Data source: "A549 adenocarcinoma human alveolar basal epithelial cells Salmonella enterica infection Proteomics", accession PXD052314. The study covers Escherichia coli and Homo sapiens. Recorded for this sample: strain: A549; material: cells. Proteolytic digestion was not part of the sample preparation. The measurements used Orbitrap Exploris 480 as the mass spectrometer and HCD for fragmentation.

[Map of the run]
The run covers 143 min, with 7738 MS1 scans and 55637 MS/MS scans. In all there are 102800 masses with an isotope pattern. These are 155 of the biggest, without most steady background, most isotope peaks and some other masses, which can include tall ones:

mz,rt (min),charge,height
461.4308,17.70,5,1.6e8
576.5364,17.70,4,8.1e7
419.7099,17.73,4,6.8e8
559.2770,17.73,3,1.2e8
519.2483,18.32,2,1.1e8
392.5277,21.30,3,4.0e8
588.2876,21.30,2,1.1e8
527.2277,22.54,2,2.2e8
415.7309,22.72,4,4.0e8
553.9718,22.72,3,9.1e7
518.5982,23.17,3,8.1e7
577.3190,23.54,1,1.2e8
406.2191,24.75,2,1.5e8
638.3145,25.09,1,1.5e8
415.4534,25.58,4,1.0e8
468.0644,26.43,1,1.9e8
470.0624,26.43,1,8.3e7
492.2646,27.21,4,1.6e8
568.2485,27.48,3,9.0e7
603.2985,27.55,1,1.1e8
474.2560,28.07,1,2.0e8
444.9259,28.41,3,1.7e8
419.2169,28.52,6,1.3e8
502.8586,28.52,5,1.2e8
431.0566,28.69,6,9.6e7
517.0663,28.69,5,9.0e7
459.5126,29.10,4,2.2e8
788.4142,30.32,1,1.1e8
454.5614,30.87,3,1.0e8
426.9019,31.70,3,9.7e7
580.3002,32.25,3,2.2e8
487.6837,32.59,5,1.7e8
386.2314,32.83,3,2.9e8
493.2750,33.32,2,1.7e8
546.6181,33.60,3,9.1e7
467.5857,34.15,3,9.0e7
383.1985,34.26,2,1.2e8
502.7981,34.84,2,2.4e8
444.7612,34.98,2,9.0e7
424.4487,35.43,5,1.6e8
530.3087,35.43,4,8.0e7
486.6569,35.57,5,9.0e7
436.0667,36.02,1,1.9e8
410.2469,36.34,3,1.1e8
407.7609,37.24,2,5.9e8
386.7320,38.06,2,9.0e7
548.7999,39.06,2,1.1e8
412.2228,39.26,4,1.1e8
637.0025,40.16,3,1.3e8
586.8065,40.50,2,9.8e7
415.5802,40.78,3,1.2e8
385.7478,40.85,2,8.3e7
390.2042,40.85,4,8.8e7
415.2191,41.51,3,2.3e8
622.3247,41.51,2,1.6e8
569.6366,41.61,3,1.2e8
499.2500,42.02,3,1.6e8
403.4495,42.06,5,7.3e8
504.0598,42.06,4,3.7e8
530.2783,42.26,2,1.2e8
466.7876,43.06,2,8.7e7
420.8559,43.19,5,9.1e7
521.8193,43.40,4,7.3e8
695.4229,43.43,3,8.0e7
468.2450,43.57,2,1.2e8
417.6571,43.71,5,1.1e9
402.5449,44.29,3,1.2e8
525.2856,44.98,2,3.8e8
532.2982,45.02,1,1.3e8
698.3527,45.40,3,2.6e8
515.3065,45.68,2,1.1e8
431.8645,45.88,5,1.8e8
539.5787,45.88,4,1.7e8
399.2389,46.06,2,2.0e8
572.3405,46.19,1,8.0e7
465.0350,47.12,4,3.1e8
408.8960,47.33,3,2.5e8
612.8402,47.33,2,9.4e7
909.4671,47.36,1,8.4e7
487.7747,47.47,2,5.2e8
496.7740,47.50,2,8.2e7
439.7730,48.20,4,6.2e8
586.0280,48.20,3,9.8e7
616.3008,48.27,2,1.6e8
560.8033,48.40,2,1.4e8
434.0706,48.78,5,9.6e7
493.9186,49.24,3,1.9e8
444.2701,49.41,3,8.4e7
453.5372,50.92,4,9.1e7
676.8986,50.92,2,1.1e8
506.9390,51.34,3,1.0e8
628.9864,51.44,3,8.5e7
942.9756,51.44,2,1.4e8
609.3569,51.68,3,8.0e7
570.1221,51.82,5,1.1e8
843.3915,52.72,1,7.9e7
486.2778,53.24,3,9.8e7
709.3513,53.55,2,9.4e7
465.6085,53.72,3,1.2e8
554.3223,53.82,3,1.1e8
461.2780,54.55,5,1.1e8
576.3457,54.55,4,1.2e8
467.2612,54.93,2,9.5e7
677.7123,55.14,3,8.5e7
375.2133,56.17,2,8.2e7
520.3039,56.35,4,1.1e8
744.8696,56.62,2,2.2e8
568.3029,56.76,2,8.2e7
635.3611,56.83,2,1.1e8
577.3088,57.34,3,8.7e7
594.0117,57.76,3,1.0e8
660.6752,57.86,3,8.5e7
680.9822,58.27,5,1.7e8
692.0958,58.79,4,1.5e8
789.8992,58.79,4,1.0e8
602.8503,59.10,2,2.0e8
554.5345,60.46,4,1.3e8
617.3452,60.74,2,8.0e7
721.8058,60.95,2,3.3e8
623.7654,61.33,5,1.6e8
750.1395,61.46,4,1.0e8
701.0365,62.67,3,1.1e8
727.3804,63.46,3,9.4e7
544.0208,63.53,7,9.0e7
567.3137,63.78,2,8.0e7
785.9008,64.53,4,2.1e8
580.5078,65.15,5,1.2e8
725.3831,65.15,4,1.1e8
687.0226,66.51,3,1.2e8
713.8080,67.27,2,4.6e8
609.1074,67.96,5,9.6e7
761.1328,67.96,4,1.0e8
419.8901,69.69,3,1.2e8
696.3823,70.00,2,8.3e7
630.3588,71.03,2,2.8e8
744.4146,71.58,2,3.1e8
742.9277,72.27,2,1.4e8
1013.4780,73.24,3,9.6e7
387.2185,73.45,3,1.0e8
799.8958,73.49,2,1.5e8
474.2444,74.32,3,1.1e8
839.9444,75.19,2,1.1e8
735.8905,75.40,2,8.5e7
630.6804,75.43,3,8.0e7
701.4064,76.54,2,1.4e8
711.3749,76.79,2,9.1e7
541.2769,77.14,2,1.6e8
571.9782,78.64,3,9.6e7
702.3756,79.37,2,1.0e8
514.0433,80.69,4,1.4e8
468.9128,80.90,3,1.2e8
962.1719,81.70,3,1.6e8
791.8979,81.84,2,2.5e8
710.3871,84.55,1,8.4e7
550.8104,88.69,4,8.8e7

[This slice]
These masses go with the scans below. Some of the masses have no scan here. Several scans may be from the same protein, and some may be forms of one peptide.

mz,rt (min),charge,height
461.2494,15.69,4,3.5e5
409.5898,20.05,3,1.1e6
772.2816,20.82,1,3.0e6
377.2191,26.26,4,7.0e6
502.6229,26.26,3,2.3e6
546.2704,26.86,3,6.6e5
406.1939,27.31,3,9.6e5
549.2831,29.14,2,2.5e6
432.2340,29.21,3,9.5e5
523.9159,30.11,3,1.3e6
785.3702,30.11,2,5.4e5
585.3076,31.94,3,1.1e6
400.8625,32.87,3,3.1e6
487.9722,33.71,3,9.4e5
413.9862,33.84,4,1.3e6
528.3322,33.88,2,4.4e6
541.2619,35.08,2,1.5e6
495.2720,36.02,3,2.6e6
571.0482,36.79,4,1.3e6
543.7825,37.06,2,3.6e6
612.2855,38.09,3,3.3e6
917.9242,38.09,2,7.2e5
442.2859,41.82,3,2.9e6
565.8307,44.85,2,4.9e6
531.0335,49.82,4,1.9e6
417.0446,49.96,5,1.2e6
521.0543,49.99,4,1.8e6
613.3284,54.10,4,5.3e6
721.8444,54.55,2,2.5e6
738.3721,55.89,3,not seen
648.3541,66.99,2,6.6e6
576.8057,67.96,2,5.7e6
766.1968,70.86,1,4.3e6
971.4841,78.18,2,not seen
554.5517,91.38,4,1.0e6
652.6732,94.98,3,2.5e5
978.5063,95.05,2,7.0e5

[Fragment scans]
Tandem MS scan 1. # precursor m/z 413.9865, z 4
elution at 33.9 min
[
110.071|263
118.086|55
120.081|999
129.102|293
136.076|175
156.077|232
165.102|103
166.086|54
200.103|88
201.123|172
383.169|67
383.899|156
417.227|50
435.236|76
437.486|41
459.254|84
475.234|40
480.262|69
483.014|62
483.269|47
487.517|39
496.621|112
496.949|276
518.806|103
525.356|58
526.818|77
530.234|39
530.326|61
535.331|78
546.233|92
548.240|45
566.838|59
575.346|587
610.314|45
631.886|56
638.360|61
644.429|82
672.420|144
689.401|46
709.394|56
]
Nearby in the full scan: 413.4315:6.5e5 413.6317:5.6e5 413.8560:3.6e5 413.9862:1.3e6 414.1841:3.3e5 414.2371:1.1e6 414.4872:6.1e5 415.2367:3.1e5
Labelled peaks: 530.33 y4, 526.82 y8++, 575.35 y9++ +P, 383.90 y9+++, 631.89 y10++ +L, 689.40 y11++ +D, 110.07 immonium H, 120.08 immonium F
Rank 1: FQDLPTRHKIREL (90%)
From: DNA replication licensing factor MCM6 (MCM6, Q14566)

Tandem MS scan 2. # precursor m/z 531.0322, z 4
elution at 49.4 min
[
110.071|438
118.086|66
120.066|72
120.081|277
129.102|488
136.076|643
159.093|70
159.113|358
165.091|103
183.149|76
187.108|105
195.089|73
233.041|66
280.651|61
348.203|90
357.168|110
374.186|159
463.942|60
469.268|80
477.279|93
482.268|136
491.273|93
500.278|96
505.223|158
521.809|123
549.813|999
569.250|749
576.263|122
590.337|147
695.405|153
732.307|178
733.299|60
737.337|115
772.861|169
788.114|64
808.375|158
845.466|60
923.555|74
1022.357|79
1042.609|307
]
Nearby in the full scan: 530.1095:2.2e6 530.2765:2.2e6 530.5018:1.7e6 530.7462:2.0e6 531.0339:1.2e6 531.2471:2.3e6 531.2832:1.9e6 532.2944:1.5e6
Labelled peaks: 120.07 y1 +T, 1042.61 y9, 521.81 y9++, 348.20 y9+++, 590.34 y10++ +H, 695.41 y12++ +PI, 463.94 y12+++, 357.17 b3 +RCP, 569.25 b5 +PD, 732.31 b6 +Y, 110.07 immonium H, 136.08 immonium Y
Rank 1: RCPPDYPIHPPRVKLMTT (90%)
From: Ubiquitin-conjugating enzyme E2 Z (UBE2Z, Q9H832)

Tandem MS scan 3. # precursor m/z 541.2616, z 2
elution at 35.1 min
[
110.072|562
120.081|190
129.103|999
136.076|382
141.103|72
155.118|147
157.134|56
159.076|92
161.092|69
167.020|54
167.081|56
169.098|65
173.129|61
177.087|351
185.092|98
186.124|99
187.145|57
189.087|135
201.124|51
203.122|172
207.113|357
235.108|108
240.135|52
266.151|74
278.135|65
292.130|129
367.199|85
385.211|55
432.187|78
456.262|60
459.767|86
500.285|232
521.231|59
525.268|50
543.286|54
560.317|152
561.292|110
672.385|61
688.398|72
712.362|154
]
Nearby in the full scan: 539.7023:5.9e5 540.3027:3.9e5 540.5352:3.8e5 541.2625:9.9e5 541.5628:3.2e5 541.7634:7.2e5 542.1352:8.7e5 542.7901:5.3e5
Labelled peaks: 177.09 y2 +SA, 278.14 y3 +T, 561.29 y6 +PSV, 235.11 b2 +AY, 292.13 b3 +G, 521.23 b6 +ASA, 159.08 y2-H2O, 432.19 b5-H2O, 207.11 a2, 385.21 int PSVT, 136.08 immonium Y
Rank 1: AYGASAPSVTSA (90%)
From: Aflatoxin B1 aldehyde reductase member 2 (AKR7A2, O43488)

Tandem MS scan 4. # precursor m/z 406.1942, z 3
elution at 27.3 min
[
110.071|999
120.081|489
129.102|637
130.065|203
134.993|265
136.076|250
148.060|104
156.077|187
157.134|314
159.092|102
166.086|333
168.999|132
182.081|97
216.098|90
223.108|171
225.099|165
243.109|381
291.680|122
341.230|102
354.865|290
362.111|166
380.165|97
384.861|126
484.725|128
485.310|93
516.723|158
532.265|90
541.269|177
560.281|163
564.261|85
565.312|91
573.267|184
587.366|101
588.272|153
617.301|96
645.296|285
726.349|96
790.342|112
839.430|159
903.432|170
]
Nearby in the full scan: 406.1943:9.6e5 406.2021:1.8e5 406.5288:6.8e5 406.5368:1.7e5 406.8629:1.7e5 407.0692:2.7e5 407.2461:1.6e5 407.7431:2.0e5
Labelled peaks: 243.11 y2 +HS, 380.17 y3 +H, 516.72 y7++, 573.27 y8++ +L, 341.23 b3 +ALR, 225.10 y2-H2O, 484.73 y7-CH4SO++, 541.27 y8-CH4SO++, 564.26 y8-H2O++, 157.13 a2, 384.86 precursor-CH4SO+++, 110.07 immonium H, 136.08 immonium Y, 159.09 immonium W
Rank 1: ALRWM[Oxidation]YHHS (99%)
From: Aflatoxin B1 aldehyde reductase member 2 (AKR7A2, O43488) (or a close relative)

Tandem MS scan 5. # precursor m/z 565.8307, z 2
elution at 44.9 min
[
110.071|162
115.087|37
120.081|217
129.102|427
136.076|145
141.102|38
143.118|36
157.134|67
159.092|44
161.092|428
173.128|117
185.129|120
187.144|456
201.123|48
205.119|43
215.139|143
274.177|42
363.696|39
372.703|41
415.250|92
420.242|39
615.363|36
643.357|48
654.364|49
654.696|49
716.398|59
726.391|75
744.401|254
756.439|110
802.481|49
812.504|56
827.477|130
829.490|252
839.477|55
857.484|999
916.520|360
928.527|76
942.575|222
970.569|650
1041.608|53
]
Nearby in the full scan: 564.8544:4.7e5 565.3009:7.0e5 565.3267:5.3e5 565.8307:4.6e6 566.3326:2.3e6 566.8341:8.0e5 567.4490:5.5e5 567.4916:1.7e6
Labelled peaks: 161.09 y2 +AA, 274.18 y3 +L, 802.48 y8, 916.52 y9 +N, 215.14 b2 +TL, 744.40 b7, 372.70 b7++, 857.48 b8 +I, 970.57 b9 +L, 1041.61 b10 +A, 726.39 b7-H2O, 363.70 b7-H2O++, 839.48 b8-H2O, 420.24 b8-H2O++, 187.14 a2, 829.49 a8, 942.58 a9, 157.13 int LA-CO, 173.13 int SI-CO, 185.13 int LA, 201.12 int SI
Rank 1: TLNARTSILAA (99%)
From: DNA replication licensing factor MCM6 (MCM6, Q14566)

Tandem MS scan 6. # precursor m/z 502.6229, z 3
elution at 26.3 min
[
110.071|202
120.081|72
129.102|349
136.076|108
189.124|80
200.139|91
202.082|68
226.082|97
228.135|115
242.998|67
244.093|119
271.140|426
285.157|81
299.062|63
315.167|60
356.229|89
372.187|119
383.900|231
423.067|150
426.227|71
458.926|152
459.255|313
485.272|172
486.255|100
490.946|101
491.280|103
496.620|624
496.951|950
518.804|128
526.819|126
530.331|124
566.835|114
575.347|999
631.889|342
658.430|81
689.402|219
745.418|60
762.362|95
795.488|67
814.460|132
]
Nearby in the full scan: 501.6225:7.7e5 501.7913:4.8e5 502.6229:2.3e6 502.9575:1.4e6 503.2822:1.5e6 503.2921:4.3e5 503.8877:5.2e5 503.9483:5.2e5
Compared with scan 1, this peptide measures about 147.07 Da lighter. The peaks in common include scan 1's y4, y8++, y9++, y9+++, y10++ and y11++.
Labelled peaks: 530.33 y4, 658.43 y5 +K, 795.49 y6 +H, 526.82 y8++ +TR, 575.35 y9++ +P, 383.90 y9+++, 631.89 y10++ +L, 689.40 y11++ +D, 244.09 b2 +QD, 566.84 y9-NH3++, 226.08 b2-H2O, 496.62 precursor-H2O+++, 496.95 precursor-NH3+++, 110.07 immonium H
Rank 1: QDLPTRHKIREL (99%)
From: DNA replication licensing factor MCM6 (MCM6, Q14566)

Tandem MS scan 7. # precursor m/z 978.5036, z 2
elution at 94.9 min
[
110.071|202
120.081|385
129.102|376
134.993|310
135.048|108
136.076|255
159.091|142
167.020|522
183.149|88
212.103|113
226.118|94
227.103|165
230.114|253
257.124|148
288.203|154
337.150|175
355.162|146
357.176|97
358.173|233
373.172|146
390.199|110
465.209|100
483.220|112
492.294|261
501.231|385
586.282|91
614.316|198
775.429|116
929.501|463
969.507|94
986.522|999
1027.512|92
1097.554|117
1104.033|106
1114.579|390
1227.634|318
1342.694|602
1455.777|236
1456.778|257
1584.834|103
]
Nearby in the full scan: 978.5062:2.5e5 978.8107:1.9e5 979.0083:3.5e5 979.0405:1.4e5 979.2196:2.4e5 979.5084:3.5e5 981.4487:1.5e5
Labelled peaks: 288.20 y2 +RL, 492.29 y4 +GF, 775.43 y6 +PW, 929.50 y8 +PG, 986.52 y9 +G, 1114.58 y10 +Q, 1342.69 y12 +DL, 1455.78 y13 +I, 373.17 b3 +[Acetyl]-TTQ, 501.23 b4 +Q, 614.32 b5 +I, 1027.51 b9, 1097.55 y10-NH3, 227.10 b2-H2O, 355.16 b3-H2O, 483.22 b4-H2O, 969.51 precursor-H2O++, 212.10 int GPG, 230.11 int TQ, 257.12 int QQ, 357.18 int QID, 358.17 int TQQ, 120.08 immonium F, 159.09 immonium W, 1456.78 y13 isotope
Rank 1: [Acetyl]-TTQQIDLQGPGPWGFRL (99%)
From: PDZ and LIM domain protein 1 (PDLIM1, O00151)

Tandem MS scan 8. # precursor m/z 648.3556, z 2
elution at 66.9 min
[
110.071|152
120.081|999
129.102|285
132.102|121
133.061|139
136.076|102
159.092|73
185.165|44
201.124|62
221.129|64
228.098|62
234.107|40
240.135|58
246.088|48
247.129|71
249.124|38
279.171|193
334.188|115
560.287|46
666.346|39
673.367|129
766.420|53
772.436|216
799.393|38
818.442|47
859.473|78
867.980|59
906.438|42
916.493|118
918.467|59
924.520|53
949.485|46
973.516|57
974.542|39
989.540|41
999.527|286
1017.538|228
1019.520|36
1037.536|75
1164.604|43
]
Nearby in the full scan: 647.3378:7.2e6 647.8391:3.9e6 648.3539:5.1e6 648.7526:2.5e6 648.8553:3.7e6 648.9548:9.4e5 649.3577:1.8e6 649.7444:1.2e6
Labelled peaks: 132.10 y1 +L, 279.17 y2 +F, 334.19 b3 +PVH, 560.29 b5 +PE, 673.37 b6 +L, 772.44 b7 +V, 859.47 b8 +S, 916.49 b9 +G, 1017.54 b10 +T, 1164.60 b11 +F, 999.53 b10-H2O, 989.54 a10, 221.13 int TF-CO, 249.12 int TF, 110.07 immonium H, 120.08 immonium F
Rank 1: PVHPELVSGTFL (99%)
From: DNA replication licensing factor MCM6 (MCM6, Q14566)

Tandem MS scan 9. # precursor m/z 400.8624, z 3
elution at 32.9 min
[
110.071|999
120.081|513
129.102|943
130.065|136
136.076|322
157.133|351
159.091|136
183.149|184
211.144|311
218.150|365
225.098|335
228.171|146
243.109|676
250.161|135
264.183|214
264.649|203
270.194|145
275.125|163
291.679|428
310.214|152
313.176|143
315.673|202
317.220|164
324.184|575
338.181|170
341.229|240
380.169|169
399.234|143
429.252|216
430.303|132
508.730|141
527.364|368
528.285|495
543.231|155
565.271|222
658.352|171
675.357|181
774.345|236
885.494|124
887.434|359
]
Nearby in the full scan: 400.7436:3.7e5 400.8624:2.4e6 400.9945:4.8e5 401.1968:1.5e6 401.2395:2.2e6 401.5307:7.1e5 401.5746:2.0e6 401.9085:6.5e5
Relative to scan 4, this peptide measures about 16.00 Da lighter. The peaks in common include scan 4's b3, y2 and y3. Moved by the same mass, divided by the ion's charge: scan 4's y7++ to 508.73, y8++ to 565.27.
Labelled peaks: 243.11 y2 +HS, 380.17 y3 +H, 543.23 y4 +Y, 508.73 y7++ +RWM, 565.27 y8++ +L, 341.23 b3 +ALR, 658.35 b5 +WM, 225.10 y2-H2O, 157.13 a2, 110.07 immonium H, 136.08 immonium Y, 159.09 immonium W
Rank 1: ALRWMYHHS (99%)
From: Aflatoxin B1 aldehyde reductase member 2 (AKR7A2, O43488) (or a close relative)

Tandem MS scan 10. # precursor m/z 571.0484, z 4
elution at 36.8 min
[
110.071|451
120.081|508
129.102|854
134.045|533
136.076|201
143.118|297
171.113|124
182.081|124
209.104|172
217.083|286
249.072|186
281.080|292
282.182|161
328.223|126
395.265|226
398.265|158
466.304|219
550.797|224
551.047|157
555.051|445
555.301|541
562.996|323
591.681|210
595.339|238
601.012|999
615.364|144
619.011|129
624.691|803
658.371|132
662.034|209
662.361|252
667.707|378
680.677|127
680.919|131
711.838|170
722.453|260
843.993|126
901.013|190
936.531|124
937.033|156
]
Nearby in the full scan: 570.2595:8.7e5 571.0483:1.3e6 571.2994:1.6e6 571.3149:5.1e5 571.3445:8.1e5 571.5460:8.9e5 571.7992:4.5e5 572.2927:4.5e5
Labelled peaks: 134.05 y1 +D, 281.08 y2 +M[Oxidation], 171.11 b2 +GL, 398.27 b7++, 722.45 b12++, 843.99 b14++ +NE, 563.00 b14+++, 901.01 b15++ +N, 601.01 b15+++, 936.53 b16++ +A, 624.69 b16+++, 667.71 b17+++ +E, 217.08 y2-CH4SO, 143.12 a2, 555.05 precursor-CH4SO++++, 110.07 immonium H, 555.30 precursor-CH4SO++++ isotope, 937.03 b16++ isotope
Rank 1: GLIRQKVLERLHNENAEM[Oxidation]D (90%)
From: Ubiquitin-conjugating enzyme E2 Z (UBE2Z, Q9H832)

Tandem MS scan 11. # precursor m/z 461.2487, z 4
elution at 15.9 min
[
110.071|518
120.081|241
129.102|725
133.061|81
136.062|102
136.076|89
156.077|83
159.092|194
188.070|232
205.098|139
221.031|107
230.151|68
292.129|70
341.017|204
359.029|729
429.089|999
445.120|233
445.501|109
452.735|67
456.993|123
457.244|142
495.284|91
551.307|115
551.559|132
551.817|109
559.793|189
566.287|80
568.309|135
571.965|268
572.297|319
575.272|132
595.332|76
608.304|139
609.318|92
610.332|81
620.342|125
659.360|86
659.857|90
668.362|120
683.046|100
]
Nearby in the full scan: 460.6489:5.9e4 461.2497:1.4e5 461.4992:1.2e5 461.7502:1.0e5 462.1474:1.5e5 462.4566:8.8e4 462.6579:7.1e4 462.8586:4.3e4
Labelled peaks: 205.10 y1 +W, 292.13 y2 +S, 608.30 y5 +TKS, 571.97 y15+++, 568.31 b10++, 668.36 b12++ +VT, 559.79 b10-NH3++, 659.36 b12-H2O++, 659.86 b12-NH3++, 456.99 precursor-NH3++++, 110.07 immonium H, 159.09 immonium W, 457.24 precursor-NH3++++ isotope, 572.30 y15+++ isotope
Rank 1: KHLRQRDGSGVTKSSW (90%)
From: DNA replication licensing factor MCM6 (MCM6, Q14566)

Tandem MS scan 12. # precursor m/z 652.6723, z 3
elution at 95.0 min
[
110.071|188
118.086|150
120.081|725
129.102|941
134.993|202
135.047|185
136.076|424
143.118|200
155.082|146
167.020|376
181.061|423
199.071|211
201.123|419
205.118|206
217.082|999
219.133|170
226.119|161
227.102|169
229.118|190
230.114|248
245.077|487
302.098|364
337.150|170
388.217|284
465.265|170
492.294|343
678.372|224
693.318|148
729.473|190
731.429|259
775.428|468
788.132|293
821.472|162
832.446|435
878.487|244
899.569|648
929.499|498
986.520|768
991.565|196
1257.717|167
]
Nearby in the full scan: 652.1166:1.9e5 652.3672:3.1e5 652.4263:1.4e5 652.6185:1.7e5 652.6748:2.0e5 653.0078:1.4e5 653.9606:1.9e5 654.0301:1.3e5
The same neutral mass as scan 7, at another charge and at about the same time. The peaks in common include scan 7's y4, y6, y8 and y9.
Labelled peaks: 492.29 y4, 678.37 y5 +W, 775.43 y6 +P, 388.22 y6++, 832.45 y7 +G, 929.50 y8 +P, 986.52 y9 +G, 227.10 b2-H2O, 120.08 immonium F
Rank 1: [Acetyl]-TTQQIDLQGPGPWGFRL (90%)
From: PDZ and LIM domain protein 1 (PDLIM1, O00151)

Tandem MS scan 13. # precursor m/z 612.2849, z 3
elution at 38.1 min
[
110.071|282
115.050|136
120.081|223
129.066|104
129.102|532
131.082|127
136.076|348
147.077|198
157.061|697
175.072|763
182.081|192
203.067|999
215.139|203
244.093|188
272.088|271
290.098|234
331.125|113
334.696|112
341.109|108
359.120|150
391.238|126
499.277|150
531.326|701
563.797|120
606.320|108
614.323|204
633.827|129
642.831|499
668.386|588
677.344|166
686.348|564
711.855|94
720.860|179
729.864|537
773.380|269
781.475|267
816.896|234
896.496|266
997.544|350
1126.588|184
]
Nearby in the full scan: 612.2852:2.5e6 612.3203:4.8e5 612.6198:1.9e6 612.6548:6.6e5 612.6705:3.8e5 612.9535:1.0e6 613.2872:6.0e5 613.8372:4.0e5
Labelled peaks: 531.33 y5, 668.39 y6 +H, 334.70 y6++, 781.48 y7 +L, 391.24 y7++, 896.50 y8 +D, 997.54 y9 +T, 499.28 y9++, 1126.59 y10 +E, 563.80 y10++, 614.32 y11++ +T, 642.83 y12++ +G, 686.35 y13++ +S, 729.86 y14++ +S, 773.38 y15++ +S, 816.90 y16++ +S, 203.07 b2 +SD, 290.10 b3 +S, 633.83 y12-H2O++, 677.34 y13-H2O++, 720.86 y14-H2O++, 272.09 b3-H2O, 359.12 b4-H2O, 175.07 a2, 110.07 immonium H
Rank 1: SDSSSSGTETDLHGSLRV (99%)
From: Ubiquitin-conjugating enzyme E2 Z (UBE2Z, Q9H832)

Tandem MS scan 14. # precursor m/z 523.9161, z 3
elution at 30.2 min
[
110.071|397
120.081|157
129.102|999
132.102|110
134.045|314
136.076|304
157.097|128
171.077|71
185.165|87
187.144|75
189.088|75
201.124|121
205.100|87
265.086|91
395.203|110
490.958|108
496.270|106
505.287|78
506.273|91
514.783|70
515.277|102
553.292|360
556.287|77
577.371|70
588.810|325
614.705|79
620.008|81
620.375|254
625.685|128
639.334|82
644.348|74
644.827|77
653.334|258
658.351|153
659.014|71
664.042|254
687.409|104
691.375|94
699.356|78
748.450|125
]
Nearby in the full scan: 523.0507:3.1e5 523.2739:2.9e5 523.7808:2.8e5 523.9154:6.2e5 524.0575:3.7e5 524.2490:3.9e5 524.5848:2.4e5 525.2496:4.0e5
Labelled peaks: 134.05 y1 +D, 265.09 y2 +M, 748.45 b6, 496.27 b8++ +NE, 553.29 b9++ +N, 588.81 b10++ +A, 653.33 b11++ +E, 185.17 a2, 110.07 immonium H
Rank 1: VLERLHNENAEMD (99%)
From: Ubiquitin-conjugating enzyme E2 Z (UBE2Z, Q9H832)

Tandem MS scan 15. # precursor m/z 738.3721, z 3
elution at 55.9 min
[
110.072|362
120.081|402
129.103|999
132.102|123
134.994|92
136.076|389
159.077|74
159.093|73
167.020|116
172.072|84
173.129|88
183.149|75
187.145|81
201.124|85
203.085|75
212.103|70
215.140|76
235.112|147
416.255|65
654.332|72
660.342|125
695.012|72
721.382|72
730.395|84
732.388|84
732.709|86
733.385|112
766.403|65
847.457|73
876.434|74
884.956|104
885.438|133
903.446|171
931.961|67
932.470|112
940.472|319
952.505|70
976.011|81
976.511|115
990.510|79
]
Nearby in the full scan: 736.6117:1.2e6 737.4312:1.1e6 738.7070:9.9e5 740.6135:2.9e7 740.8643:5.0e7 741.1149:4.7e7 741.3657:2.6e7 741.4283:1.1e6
Labelled peaks: 132.10 y1 +L, 235.11 y2 +C, 952.51 y8, 172.07 b2 +GN, 903.45 b8, 940.47 b16++, 885.44 b8-H2O, 931.96 b16-NH3++, 120.08 immonium F, 136.08 immonium Y, 932.47 b16-NH3++ isotope
Rank 1: GNNTVRFNPNFYRNGKVCL (90%)
From: Ubiquitin-conjugating enzyme E2 Z (UBE2Z, Q9H832)

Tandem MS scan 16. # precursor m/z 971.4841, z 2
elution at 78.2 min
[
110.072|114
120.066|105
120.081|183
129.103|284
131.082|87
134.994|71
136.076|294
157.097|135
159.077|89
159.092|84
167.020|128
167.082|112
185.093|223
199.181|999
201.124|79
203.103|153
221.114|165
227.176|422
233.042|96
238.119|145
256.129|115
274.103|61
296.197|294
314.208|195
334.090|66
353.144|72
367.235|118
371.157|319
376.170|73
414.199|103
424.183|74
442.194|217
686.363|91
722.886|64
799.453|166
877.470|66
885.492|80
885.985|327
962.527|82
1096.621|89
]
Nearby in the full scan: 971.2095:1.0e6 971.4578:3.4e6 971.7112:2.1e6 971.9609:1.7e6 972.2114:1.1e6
Labelled peaks: 686.36 b6, 799.45 b7 +L, 1096.62 b10 +PTV, 722.89 b13++ +YQG, 136.08 immonium Y, 159.09 immonium W
Rank 1: KSNGWILPTVYQGMYNA (90%)
From: Aflatoxin B1 aldehyde reductase member 2 (AKR7A2, O43488) (or a close relative)

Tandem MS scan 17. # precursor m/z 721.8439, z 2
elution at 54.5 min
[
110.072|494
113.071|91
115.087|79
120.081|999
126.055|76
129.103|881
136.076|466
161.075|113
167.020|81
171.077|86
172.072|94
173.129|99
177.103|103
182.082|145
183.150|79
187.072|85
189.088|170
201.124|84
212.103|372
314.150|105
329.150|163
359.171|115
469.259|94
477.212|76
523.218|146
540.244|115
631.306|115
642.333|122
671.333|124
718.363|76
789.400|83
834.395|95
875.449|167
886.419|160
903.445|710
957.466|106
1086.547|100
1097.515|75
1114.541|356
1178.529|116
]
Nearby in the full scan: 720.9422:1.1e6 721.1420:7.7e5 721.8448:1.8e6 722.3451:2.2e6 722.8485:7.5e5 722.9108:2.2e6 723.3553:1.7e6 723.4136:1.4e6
Against scan 15, this peptide measures about 770.42 Da lighter. Recurring here: scan 15's b2 and b8. Shifted by that mass: that scan's y8 to 182.08 (y1 here).
Labelled peaks: 182.08 y1 +Y, 329.15 y2 +F, 540.24 y4 +PN, 957.47 y7 +RFN, 172.07 b2 +GN, 642.33 b6, 789.40 b7 +F, 903.45 b8 +N, 1114.54 b10 +PN, 631.31 b11++ +F, 523.22 y4-NH3, 886.42 b8-NH3, 1097.52 b10-NH3, 875.45 a8, 1086.55 a10, 173.13 int TV-CO, 201.12 int TV, 212.10 int NP, 359.17 int FNP, 120.08 immonium F, 136.08 immonium Y
Rank 1: GNNTVRFNPNFY (99%)
From: Ubiquitin-conjugating enzyme E2 Z (UBE2Z, Q9H832)

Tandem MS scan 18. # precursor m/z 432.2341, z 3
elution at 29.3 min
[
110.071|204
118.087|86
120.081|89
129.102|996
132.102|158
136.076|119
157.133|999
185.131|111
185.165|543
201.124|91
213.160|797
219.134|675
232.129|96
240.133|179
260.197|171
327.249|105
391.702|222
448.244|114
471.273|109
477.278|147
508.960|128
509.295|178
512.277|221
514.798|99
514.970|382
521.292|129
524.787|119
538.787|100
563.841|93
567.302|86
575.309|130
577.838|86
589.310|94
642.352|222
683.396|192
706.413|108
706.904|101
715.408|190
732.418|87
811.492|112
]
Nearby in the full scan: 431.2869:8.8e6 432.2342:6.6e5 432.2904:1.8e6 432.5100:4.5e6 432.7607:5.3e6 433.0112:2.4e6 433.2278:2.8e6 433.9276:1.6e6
Labelled peaks: 118.09 y1 +V, 219.13 y2 +T, 201.12 b2 +LS, 715.41 b8, 120.08 immonium F
Rank 1: LSASVGLSVDFTV (80%)
From: Protein dispatched homolog 2 (DISP2, A7MBM2), if the peptide is right

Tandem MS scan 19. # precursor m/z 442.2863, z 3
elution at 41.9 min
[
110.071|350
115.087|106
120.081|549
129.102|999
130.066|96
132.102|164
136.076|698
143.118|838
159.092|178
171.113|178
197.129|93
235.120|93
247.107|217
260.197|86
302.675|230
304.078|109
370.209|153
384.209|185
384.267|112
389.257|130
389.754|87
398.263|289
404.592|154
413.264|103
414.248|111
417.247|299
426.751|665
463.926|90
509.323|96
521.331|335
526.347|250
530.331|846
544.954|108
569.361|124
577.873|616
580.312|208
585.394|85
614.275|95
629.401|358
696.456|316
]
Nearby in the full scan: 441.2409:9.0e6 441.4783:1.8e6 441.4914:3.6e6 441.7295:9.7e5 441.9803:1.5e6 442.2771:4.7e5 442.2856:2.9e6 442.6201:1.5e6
Labelled peaks: 132.10 y1 +L, 417.25 y3 +ER, 530.33 y4 +L, 629.40 y5 +V, 521.33 y8++ +RQK, 577.87 y9++ +I, 171.11 b2 +GL, 696.46 b6, 398.26 b7++ +V, 569.36 y9-NH3++, 389.26 b7-H2O++, 389.75 b7-NH3++, 143.12 a2, 413.26 int RQK, 526.35 int IRQK
Rank 1: GLIRQKVLERL (99%)
From: Ubiquitin-conjugating enzyme E2 Z (UBE2Z, Q9H832)

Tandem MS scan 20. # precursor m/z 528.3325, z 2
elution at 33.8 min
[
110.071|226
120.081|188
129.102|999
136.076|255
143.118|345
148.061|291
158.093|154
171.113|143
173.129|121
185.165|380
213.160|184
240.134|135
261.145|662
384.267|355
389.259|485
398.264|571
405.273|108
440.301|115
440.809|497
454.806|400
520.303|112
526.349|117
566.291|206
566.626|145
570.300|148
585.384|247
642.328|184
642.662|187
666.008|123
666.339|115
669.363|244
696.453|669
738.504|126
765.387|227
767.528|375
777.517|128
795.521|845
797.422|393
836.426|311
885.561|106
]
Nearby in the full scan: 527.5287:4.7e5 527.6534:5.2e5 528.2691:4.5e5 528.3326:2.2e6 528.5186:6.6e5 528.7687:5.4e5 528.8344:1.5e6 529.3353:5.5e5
Compared with scan 19, this peptide measures about 269.19 Da lighter. The peaks in common include that scan's b2, b6 and b7++. Moved by the same mass: that scan's y3 to 148.06 (y1 here), y4 to 261.15 (y2 here).
Labelled peaks: 148.06 y1 +E, 261.15 y2 +L, 885.56 y7, 171.11 b2 +GL, 440.30 b4 +IR, 696.45 b6 +QK, 795.52 b7 +V, 398.26 b7++, 454.81 b8++ +L, 777.52 b7-H2O, 389.26 b7-H2O++, 143.12 a2, 767.53 a7, 185.17 int VL-CO, 213.16 int VL, 526.35 int IRQK
Rank 1: GLIRQKVLE (99%)
From: Ubiquitin-conjugating enzyme E2 Z (UBE2Z, Q9H832)

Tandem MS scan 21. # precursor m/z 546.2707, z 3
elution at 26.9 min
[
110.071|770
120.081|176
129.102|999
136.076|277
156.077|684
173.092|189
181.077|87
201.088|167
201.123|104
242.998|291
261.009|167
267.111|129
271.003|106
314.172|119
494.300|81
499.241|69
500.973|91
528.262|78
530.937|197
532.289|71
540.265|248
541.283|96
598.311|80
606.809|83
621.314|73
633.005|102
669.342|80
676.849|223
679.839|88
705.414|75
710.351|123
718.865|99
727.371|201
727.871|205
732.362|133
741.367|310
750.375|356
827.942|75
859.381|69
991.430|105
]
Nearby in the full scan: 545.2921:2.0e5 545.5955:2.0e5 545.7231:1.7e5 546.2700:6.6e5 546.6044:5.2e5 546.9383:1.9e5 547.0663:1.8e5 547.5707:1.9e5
Labelled peaks: 156.08 y1 +H, 718.87 y10++, 201.09 b2 +AE, 676.85 b10++, 741.37 b11++ +E, 267.11 y2-H2O, 710.35 y10-NH3++, 732.36 b11-H2O++, 173.09 a2, 540.27 precursor-H2O+++, 110.07 immonium H, 120.08 immonium F, 136.08 immonium Y
Rank 1: AETYRNRFWKEH (80%)
From: Aflatoxin B1 aldehyde reductase member 2 (AKR7A2, O43488), if the peptide is right

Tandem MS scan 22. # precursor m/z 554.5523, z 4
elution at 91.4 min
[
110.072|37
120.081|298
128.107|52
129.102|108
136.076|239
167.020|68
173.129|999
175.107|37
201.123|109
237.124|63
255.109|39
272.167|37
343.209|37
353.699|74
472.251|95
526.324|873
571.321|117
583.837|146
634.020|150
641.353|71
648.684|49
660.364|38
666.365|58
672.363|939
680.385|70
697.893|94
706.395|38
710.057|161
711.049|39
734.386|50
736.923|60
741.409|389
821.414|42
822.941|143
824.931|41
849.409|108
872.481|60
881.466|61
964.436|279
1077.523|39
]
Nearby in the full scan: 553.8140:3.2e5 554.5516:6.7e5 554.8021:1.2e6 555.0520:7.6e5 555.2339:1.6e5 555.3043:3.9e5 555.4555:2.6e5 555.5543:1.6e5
Labelled peaks: 237.12 y2 +FA, 526.32 y8++, 583.84 y9++ +D, 641.35 y10++ +D, 697.89 y11++ +L, 741.41 y12++ +S, 822.94 y13++ +Y, 872.48 y14++ +V, 634.02 y15+++ +R, 672.36 y16+++ +D, 710.06 y17+++ +I, 201.12 b2 +SI, 472.25 b4 +DR, 571.32 b5 +V, 734.39 b6 +Y, 821.41 b7 +S, 660.36 b16+++, 173.13 a2, 120.08 immonium F, 136.08 immonium Y
Rank 1: SIDRVYSLDDIRRYLLFA (99%)
From: DNA replication licensing factor MCM6 (MCM6, Q14566)

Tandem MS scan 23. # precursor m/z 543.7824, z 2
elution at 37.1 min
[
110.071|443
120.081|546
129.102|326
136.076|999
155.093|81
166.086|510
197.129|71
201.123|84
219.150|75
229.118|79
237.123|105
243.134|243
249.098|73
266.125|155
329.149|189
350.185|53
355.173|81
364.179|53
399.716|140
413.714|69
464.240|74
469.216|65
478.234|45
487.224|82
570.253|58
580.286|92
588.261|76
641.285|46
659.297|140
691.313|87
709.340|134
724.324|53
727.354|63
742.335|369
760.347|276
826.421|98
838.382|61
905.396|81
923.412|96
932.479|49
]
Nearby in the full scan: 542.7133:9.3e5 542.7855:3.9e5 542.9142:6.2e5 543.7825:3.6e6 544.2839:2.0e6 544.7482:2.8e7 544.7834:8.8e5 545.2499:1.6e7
Labelled peaks: 266.13 b2 +HQ, 580.29 b5 +EGK, 727.35 b6 +F, 364.18 b6++, 826.42 b7 +V, 413.71 b7++, 478.23 b8++ +E, 243.13 y2-H2O, 932.48 y8-NH3, 249.10 b2-NH3, 709.34 b6-H2O, 355.17 b6-H2O++, 110.07 immonium H, 120.08 immonium F
Rank 1: HQEGKFVEL (99%)
From: Aflatoxin B1 aldehyde reductase member 2 (AKR7A2, O43488) (or a close relative)

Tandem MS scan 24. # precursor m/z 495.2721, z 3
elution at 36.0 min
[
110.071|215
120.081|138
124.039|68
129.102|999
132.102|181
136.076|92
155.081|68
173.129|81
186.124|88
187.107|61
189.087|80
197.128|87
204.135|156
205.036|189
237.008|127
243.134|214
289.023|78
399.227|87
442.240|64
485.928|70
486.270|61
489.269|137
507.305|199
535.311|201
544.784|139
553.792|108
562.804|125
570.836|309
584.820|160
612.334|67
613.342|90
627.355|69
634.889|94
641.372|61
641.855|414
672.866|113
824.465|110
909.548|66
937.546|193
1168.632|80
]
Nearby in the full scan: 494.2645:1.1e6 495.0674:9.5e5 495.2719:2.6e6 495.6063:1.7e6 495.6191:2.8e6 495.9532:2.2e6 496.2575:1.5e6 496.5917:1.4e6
Labelled peaks: 132.10 y1 +L, 535.31 b4, 489.27 b8++, 562.80 b9++ +F, 612.33 b10++ +V, 243.13 y2-H2O, 553.79 b9-H2O++, 110.07 immonium H, 120.08 immonium F
Rank 1: QRLHQEGKFVEL (90%)
From: Aflatoxin B1 aldehyde reductase member 2 (AKR7A2, O43488)

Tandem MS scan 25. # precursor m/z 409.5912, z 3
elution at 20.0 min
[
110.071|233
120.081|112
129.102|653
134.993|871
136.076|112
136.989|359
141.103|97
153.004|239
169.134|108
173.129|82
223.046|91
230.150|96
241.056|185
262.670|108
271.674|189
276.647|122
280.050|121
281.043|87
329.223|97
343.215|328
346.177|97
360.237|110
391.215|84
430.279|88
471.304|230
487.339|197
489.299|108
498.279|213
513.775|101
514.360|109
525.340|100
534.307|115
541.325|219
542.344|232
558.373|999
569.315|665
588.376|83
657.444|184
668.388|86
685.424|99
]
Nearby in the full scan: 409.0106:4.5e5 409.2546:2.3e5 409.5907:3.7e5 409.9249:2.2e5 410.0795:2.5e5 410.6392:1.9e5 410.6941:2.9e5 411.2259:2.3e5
Labelled peaks: 489.30 y5, 588.38 y6 +V, 685.42 y7 +P, 343.22 b3 +RSV, 471.30 b4 +K, 542.34 b5 +A, 271.67 b5++, 668.39 y7-NH3, 262.67 b5-H2O++
Rank 1: RSVKAPVTKVAA (90%)
From: PDZ and LIM domain protein 1 (PDLIM1, O00151)

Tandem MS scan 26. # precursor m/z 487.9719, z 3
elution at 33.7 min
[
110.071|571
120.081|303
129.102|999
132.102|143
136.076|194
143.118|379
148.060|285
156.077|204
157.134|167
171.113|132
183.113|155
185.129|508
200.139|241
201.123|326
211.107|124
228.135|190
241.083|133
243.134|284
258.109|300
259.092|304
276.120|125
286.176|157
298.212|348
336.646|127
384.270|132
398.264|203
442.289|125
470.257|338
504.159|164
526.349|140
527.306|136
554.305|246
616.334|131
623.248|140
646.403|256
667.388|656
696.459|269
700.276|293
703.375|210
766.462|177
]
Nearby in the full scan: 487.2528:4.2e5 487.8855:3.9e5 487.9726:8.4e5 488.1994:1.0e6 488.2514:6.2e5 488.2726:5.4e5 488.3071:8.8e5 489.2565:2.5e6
Relative to scan 19, this peptide measures about 137.06 Da heavier. The peaks in common include scan 19's b2, b6 and b7++. Moved by the same mass, divided by the ion's charge: scan 19's y3 to 554.31 (y4 here), y4 to 667.39 (y5 here), y5 to 766.46 (y6 here), y9++ to 646.40 (y10++ here).
Labelled peaks: 156.08 y1 +H, 554.31 y4 +ERL, 667.39 y5 +L, 766.46 y6 +V, 646.40 y10++, 171.11 b2 +GL, 696.46 b6, 398.26 b7++ +V, 143.12 a2, 526.35 int IRQK, 110.07 immonium H
Rank 1: GLIRQKVLERLH (90%)
From: Ubiquitin-conjugating enzyme E2 Z (UBE2Z, Q9H832)

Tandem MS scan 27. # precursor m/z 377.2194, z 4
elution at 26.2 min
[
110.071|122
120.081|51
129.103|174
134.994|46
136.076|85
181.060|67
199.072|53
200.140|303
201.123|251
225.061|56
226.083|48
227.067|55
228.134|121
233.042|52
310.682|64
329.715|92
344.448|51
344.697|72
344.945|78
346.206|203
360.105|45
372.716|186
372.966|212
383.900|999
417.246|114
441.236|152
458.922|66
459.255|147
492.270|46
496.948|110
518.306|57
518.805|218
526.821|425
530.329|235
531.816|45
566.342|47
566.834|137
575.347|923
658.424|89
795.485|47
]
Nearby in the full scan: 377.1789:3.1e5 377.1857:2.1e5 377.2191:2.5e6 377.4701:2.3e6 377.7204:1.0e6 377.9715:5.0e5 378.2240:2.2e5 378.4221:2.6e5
Same neutral mass as scan 6, at another charge and at about the same time. The peaks in common include that scan's y4, y5, y6, y8++, y9++ and y9+++.
Labelled peaks: 417.25 y3 +REL, 530.33 y4 +I, 658.42 y5 +K, 329.72 y5++, 795.49 y6 +H, 526.82 y8++ +TR, 575.35 y9++ +P, 383.90 y9+++, 458.92 b11+++, 518.31 y8-NH3++, 566.34 y9-H2O++, 566.83 y9-NH3++, 226.08 b2-H2O, 227.07 b2-NH3, 372.72 precursor-H2O++++, 372.97 precursor-NH3++++, 492.27 int PTRH, 110.07 immonium H
Rank 1: QDLPTRHKIREL (99%)
From: DNA replication licensing factor MCM6 (MCM6, Q14566)

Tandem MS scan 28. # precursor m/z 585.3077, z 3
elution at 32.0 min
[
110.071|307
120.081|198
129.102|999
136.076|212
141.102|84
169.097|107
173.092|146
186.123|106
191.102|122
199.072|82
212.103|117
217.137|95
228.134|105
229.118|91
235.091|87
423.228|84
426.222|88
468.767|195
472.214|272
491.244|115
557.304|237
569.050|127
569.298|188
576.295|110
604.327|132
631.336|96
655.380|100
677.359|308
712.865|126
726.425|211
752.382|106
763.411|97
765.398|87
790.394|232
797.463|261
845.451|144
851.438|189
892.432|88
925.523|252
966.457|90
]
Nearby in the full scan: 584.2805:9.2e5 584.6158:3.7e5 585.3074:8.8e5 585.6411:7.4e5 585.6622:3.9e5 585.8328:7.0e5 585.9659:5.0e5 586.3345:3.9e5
Labelled peaks: 235.09 y2 +TD, 491.24 y5 +GKA, 604.33 y6 +L, 790.39 y8 +GE, 851.44 b8, 426.22 b8++, 136.08 immonium Y
Rank 1: SGSKRYTAIGELGKATD (90%)
From: Pseudouridylate synthase TRUB1 (TRUB1, Q8WWH5)

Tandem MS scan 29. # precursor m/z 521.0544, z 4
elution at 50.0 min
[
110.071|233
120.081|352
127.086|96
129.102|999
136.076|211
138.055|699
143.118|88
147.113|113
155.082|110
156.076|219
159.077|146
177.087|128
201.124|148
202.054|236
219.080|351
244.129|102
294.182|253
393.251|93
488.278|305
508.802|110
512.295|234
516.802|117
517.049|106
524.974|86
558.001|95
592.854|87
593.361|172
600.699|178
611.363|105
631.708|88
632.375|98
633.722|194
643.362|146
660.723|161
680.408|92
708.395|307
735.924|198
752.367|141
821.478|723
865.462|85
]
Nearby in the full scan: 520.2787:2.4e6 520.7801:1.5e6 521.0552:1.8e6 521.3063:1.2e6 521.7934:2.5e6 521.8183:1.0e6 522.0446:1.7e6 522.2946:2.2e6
Labelled peaks: 156.08 y1 +H, 512.30 y4 +VRT, 611.36 y5 +V, 631.71 y17+++, 660.72 y18+++ +S, 735.92 b14++, 593.36 y5-H2O, 865.46 y8-H2O, 516.80 precursor-NH3++++, 110.07 immonium H, 517.05 precursor-NH3++++ isotope
Rank 1: TSSRIGLLTRISGQVVRTH (90%)
From: DNA replication licensing factor MCM6 (MCM6, Q14566)

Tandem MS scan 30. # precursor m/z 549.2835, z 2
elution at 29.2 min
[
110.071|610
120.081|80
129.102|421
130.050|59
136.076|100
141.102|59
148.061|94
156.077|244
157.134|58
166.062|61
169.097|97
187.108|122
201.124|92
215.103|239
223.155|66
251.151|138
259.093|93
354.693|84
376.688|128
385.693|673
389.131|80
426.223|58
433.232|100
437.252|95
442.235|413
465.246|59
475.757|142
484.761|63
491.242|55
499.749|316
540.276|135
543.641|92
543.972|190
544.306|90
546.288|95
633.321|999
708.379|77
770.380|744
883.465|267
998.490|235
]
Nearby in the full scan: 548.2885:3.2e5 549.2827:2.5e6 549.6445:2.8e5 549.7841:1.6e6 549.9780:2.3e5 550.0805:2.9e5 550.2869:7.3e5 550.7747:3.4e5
Labelled peaks: 148.06 y1 +E, 546.29 y4 +RIE, 633.32 y5 +S, 770.38 y6 +H, 385.69 y6++, 883.47 y7 +L, 442.24 y7++, 998.49 y8 +D, 499.75 y8++, 215.10 b2 +VD, 465.25 b4 +LH, 708.38 b6 +SR, 354.69 b6++, 475.76 b8++ +IE, 130.05 y1-H2O, 259.09 y2-H2O, 376.69 y6-H2O++, 433.23 y7-H2O++, 187.11 a2, 437.25 a4, 540.28 precursor-H2O++, 223.16 int LH-CO, 251.15 int LH, 110.07 immonium H
Rank 1: VDLHSRIEE (99%)
From: DNA replication licensing factor MCM6 (MCM6, Q14566)

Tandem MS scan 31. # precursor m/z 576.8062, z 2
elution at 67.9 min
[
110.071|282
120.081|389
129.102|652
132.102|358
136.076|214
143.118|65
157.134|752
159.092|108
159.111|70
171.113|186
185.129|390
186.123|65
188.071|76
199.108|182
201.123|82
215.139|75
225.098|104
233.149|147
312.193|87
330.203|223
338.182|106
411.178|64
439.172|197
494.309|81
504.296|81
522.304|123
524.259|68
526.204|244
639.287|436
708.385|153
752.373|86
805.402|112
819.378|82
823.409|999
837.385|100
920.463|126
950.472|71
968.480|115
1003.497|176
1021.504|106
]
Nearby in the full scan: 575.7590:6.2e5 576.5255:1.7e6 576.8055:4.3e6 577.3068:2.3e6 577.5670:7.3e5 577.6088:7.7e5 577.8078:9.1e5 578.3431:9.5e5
Labelled peaks: 132.10 y1 +L, 233.15 y2 +T, 330.20 y3 +P, 968.48 y8, 185.13 b2 +AL, 522.30 b5 +LSH, 708.39 b6 +W, 823.41 b7 +D, 920.46 b8 +P, 1021.50 b9 +T, 215.14 y2-H2O, 312.19 y3-H2O, 837.39 y7-H2O, 950.47 y8-H2O, 504.30 b5-H2O, 805.40 b7-H2O, 1003.50 b9-H2O, 157.13 a2, 494.31 a5, 171.11 int PT-CO, 199.11 int PT, 201.12 int LS, 225.10 int SH, 338.18 int LSH, 411.18 int SHW, 439.17 int HWD, 524.26 int LSHW, 526.20 int SHWD, 110.07 immonium H, 159.09 immonium W
Rank 1: ALLSHWDPTL (99%)
From: Ubiquitin-conjugating enzyme E2 Z (UBE2Z, Q9H832)

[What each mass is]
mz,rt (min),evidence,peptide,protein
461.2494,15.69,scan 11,KHLRQRDGSGVTKSSW,MCM6
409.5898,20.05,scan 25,RSVKAPVTKVAA,PDLIM1
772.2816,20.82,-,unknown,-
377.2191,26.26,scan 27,QDLPTRHKIREL,MCM6
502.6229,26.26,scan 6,QDLPTRHKIREL,MCM6
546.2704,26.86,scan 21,AETYRNRFWKEH (uncertain),"AKR7A2, if the peptide is right"
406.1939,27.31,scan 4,ALRWM[Oxidation]YHHS,AKR7A2 (or a close relative)
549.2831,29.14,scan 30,VDLHSRIEE,MCM6
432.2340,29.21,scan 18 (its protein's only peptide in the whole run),LSASVGLSVDFTV (uncertain),"DISP2, if the peptide is right (rests on one peptide)"
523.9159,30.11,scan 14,VLERLHNENAEMD,UBE2Z
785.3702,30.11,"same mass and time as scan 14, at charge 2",VLERLHNENAEMD,UBE2Z
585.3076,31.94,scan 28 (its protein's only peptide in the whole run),SGSKRYTAIGELGKATD,TRUB1 (rests on one peptide)
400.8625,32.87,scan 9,ALRWMYHHS,AKR7A2 (or a close relative)
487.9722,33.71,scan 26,GLIRQKVLERLH,UBE2Z
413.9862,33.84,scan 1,FQDLPTRHKIREL,MCM6
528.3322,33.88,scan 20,GLIRQKVLE,UBE2Z
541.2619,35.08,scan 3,AYGASAPSVTSA,AKR7A2
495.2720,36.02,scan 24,QRLHQEGKFVEL,AKR7A2
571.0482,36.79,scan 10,GLIRQKVLERLHNENAEM[Oxidation]D,UBE2Z
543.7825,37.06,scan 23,HQEGKFVEL,AKR7A2 (or a close relative)
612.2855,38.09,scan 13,SDSSSSGTETDLHGSLRV,UBE2Z
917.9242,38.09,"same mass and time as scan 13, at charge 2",SDSSSSGTETDLHGSLRV,UBE2Z
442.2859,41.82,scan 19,GLIRQKVLERL,UBE2Z
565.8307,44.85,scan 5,TLNARTSILAA,MCM6
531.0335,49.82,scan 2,RCPPDYPIHPPRVKLMTT,UBE2Z
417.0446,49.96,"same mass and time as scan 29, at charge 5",TSSRIGLLTRISGQVVRTH,MCM6
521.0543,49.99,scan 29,TSSRIGLLTRISGQVVRTH,MCM6
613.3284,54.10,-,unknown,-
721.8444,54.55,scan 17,GNNTVRFNPNFY,UBE2Z
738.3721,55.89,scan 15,GNNTVRFNPNFYRNGKVCL,UBE2Z
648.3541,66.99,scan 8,PVHPELVSGTFL,MCM6
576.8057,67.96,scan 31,ALLSHWDPTL,UBE2Z
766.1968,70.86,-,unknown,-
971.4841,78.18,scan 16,KSNGWILPTVYQGMYNA,AKR7A2 (or a close relative)
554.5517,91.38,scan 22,SIDRVYSLDDIRRYLLFA,MCM6
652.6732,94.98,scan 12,[Acetyl]-TTQQIDLQGPGPWGFRL,PDLIM1
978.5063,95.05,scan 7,[Acetyl]-TTQQIDLQGPGPWGFRL,PDLIM1

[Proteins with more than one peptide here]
- Scans 1, 5, 6, 8, 11, 22, 27, 29 and 30: 8 peptides of DNA replication licensing factor MCM6 (MCM6, Q14566). These scans cover residues 114-157, 492-502, 553-579 and 599-614 of its 821 residues.
- Scans 2, 10, 13, 14, 15, 17, 19, 20, 26 and 31: 10 peptides of Ubiquitin-conjugating enzyme E2 Z (UBE2Z, Q9H832). These scans cover residues 78-87, 153-189 and 318-354 of its 354 residues.
- Scans 3, 4, 9, 16, 23 and 24: 5 peptides of Aflatoxin B1 aldehyde reductase member 2 (AKR7A2, O43488). These scans cover residues 157-168, 186-202 and 283-303 of its 359 residues. 3 of the peptides could also come from a close relative. Scan 21 may belong here too.
- Scans 7, 12 and 25: 2 peptides of PDZ and LIM domain protein 1 (PDLIM1, O00151). These scans cover residues 2-18 and 238-249 of its 329 residues.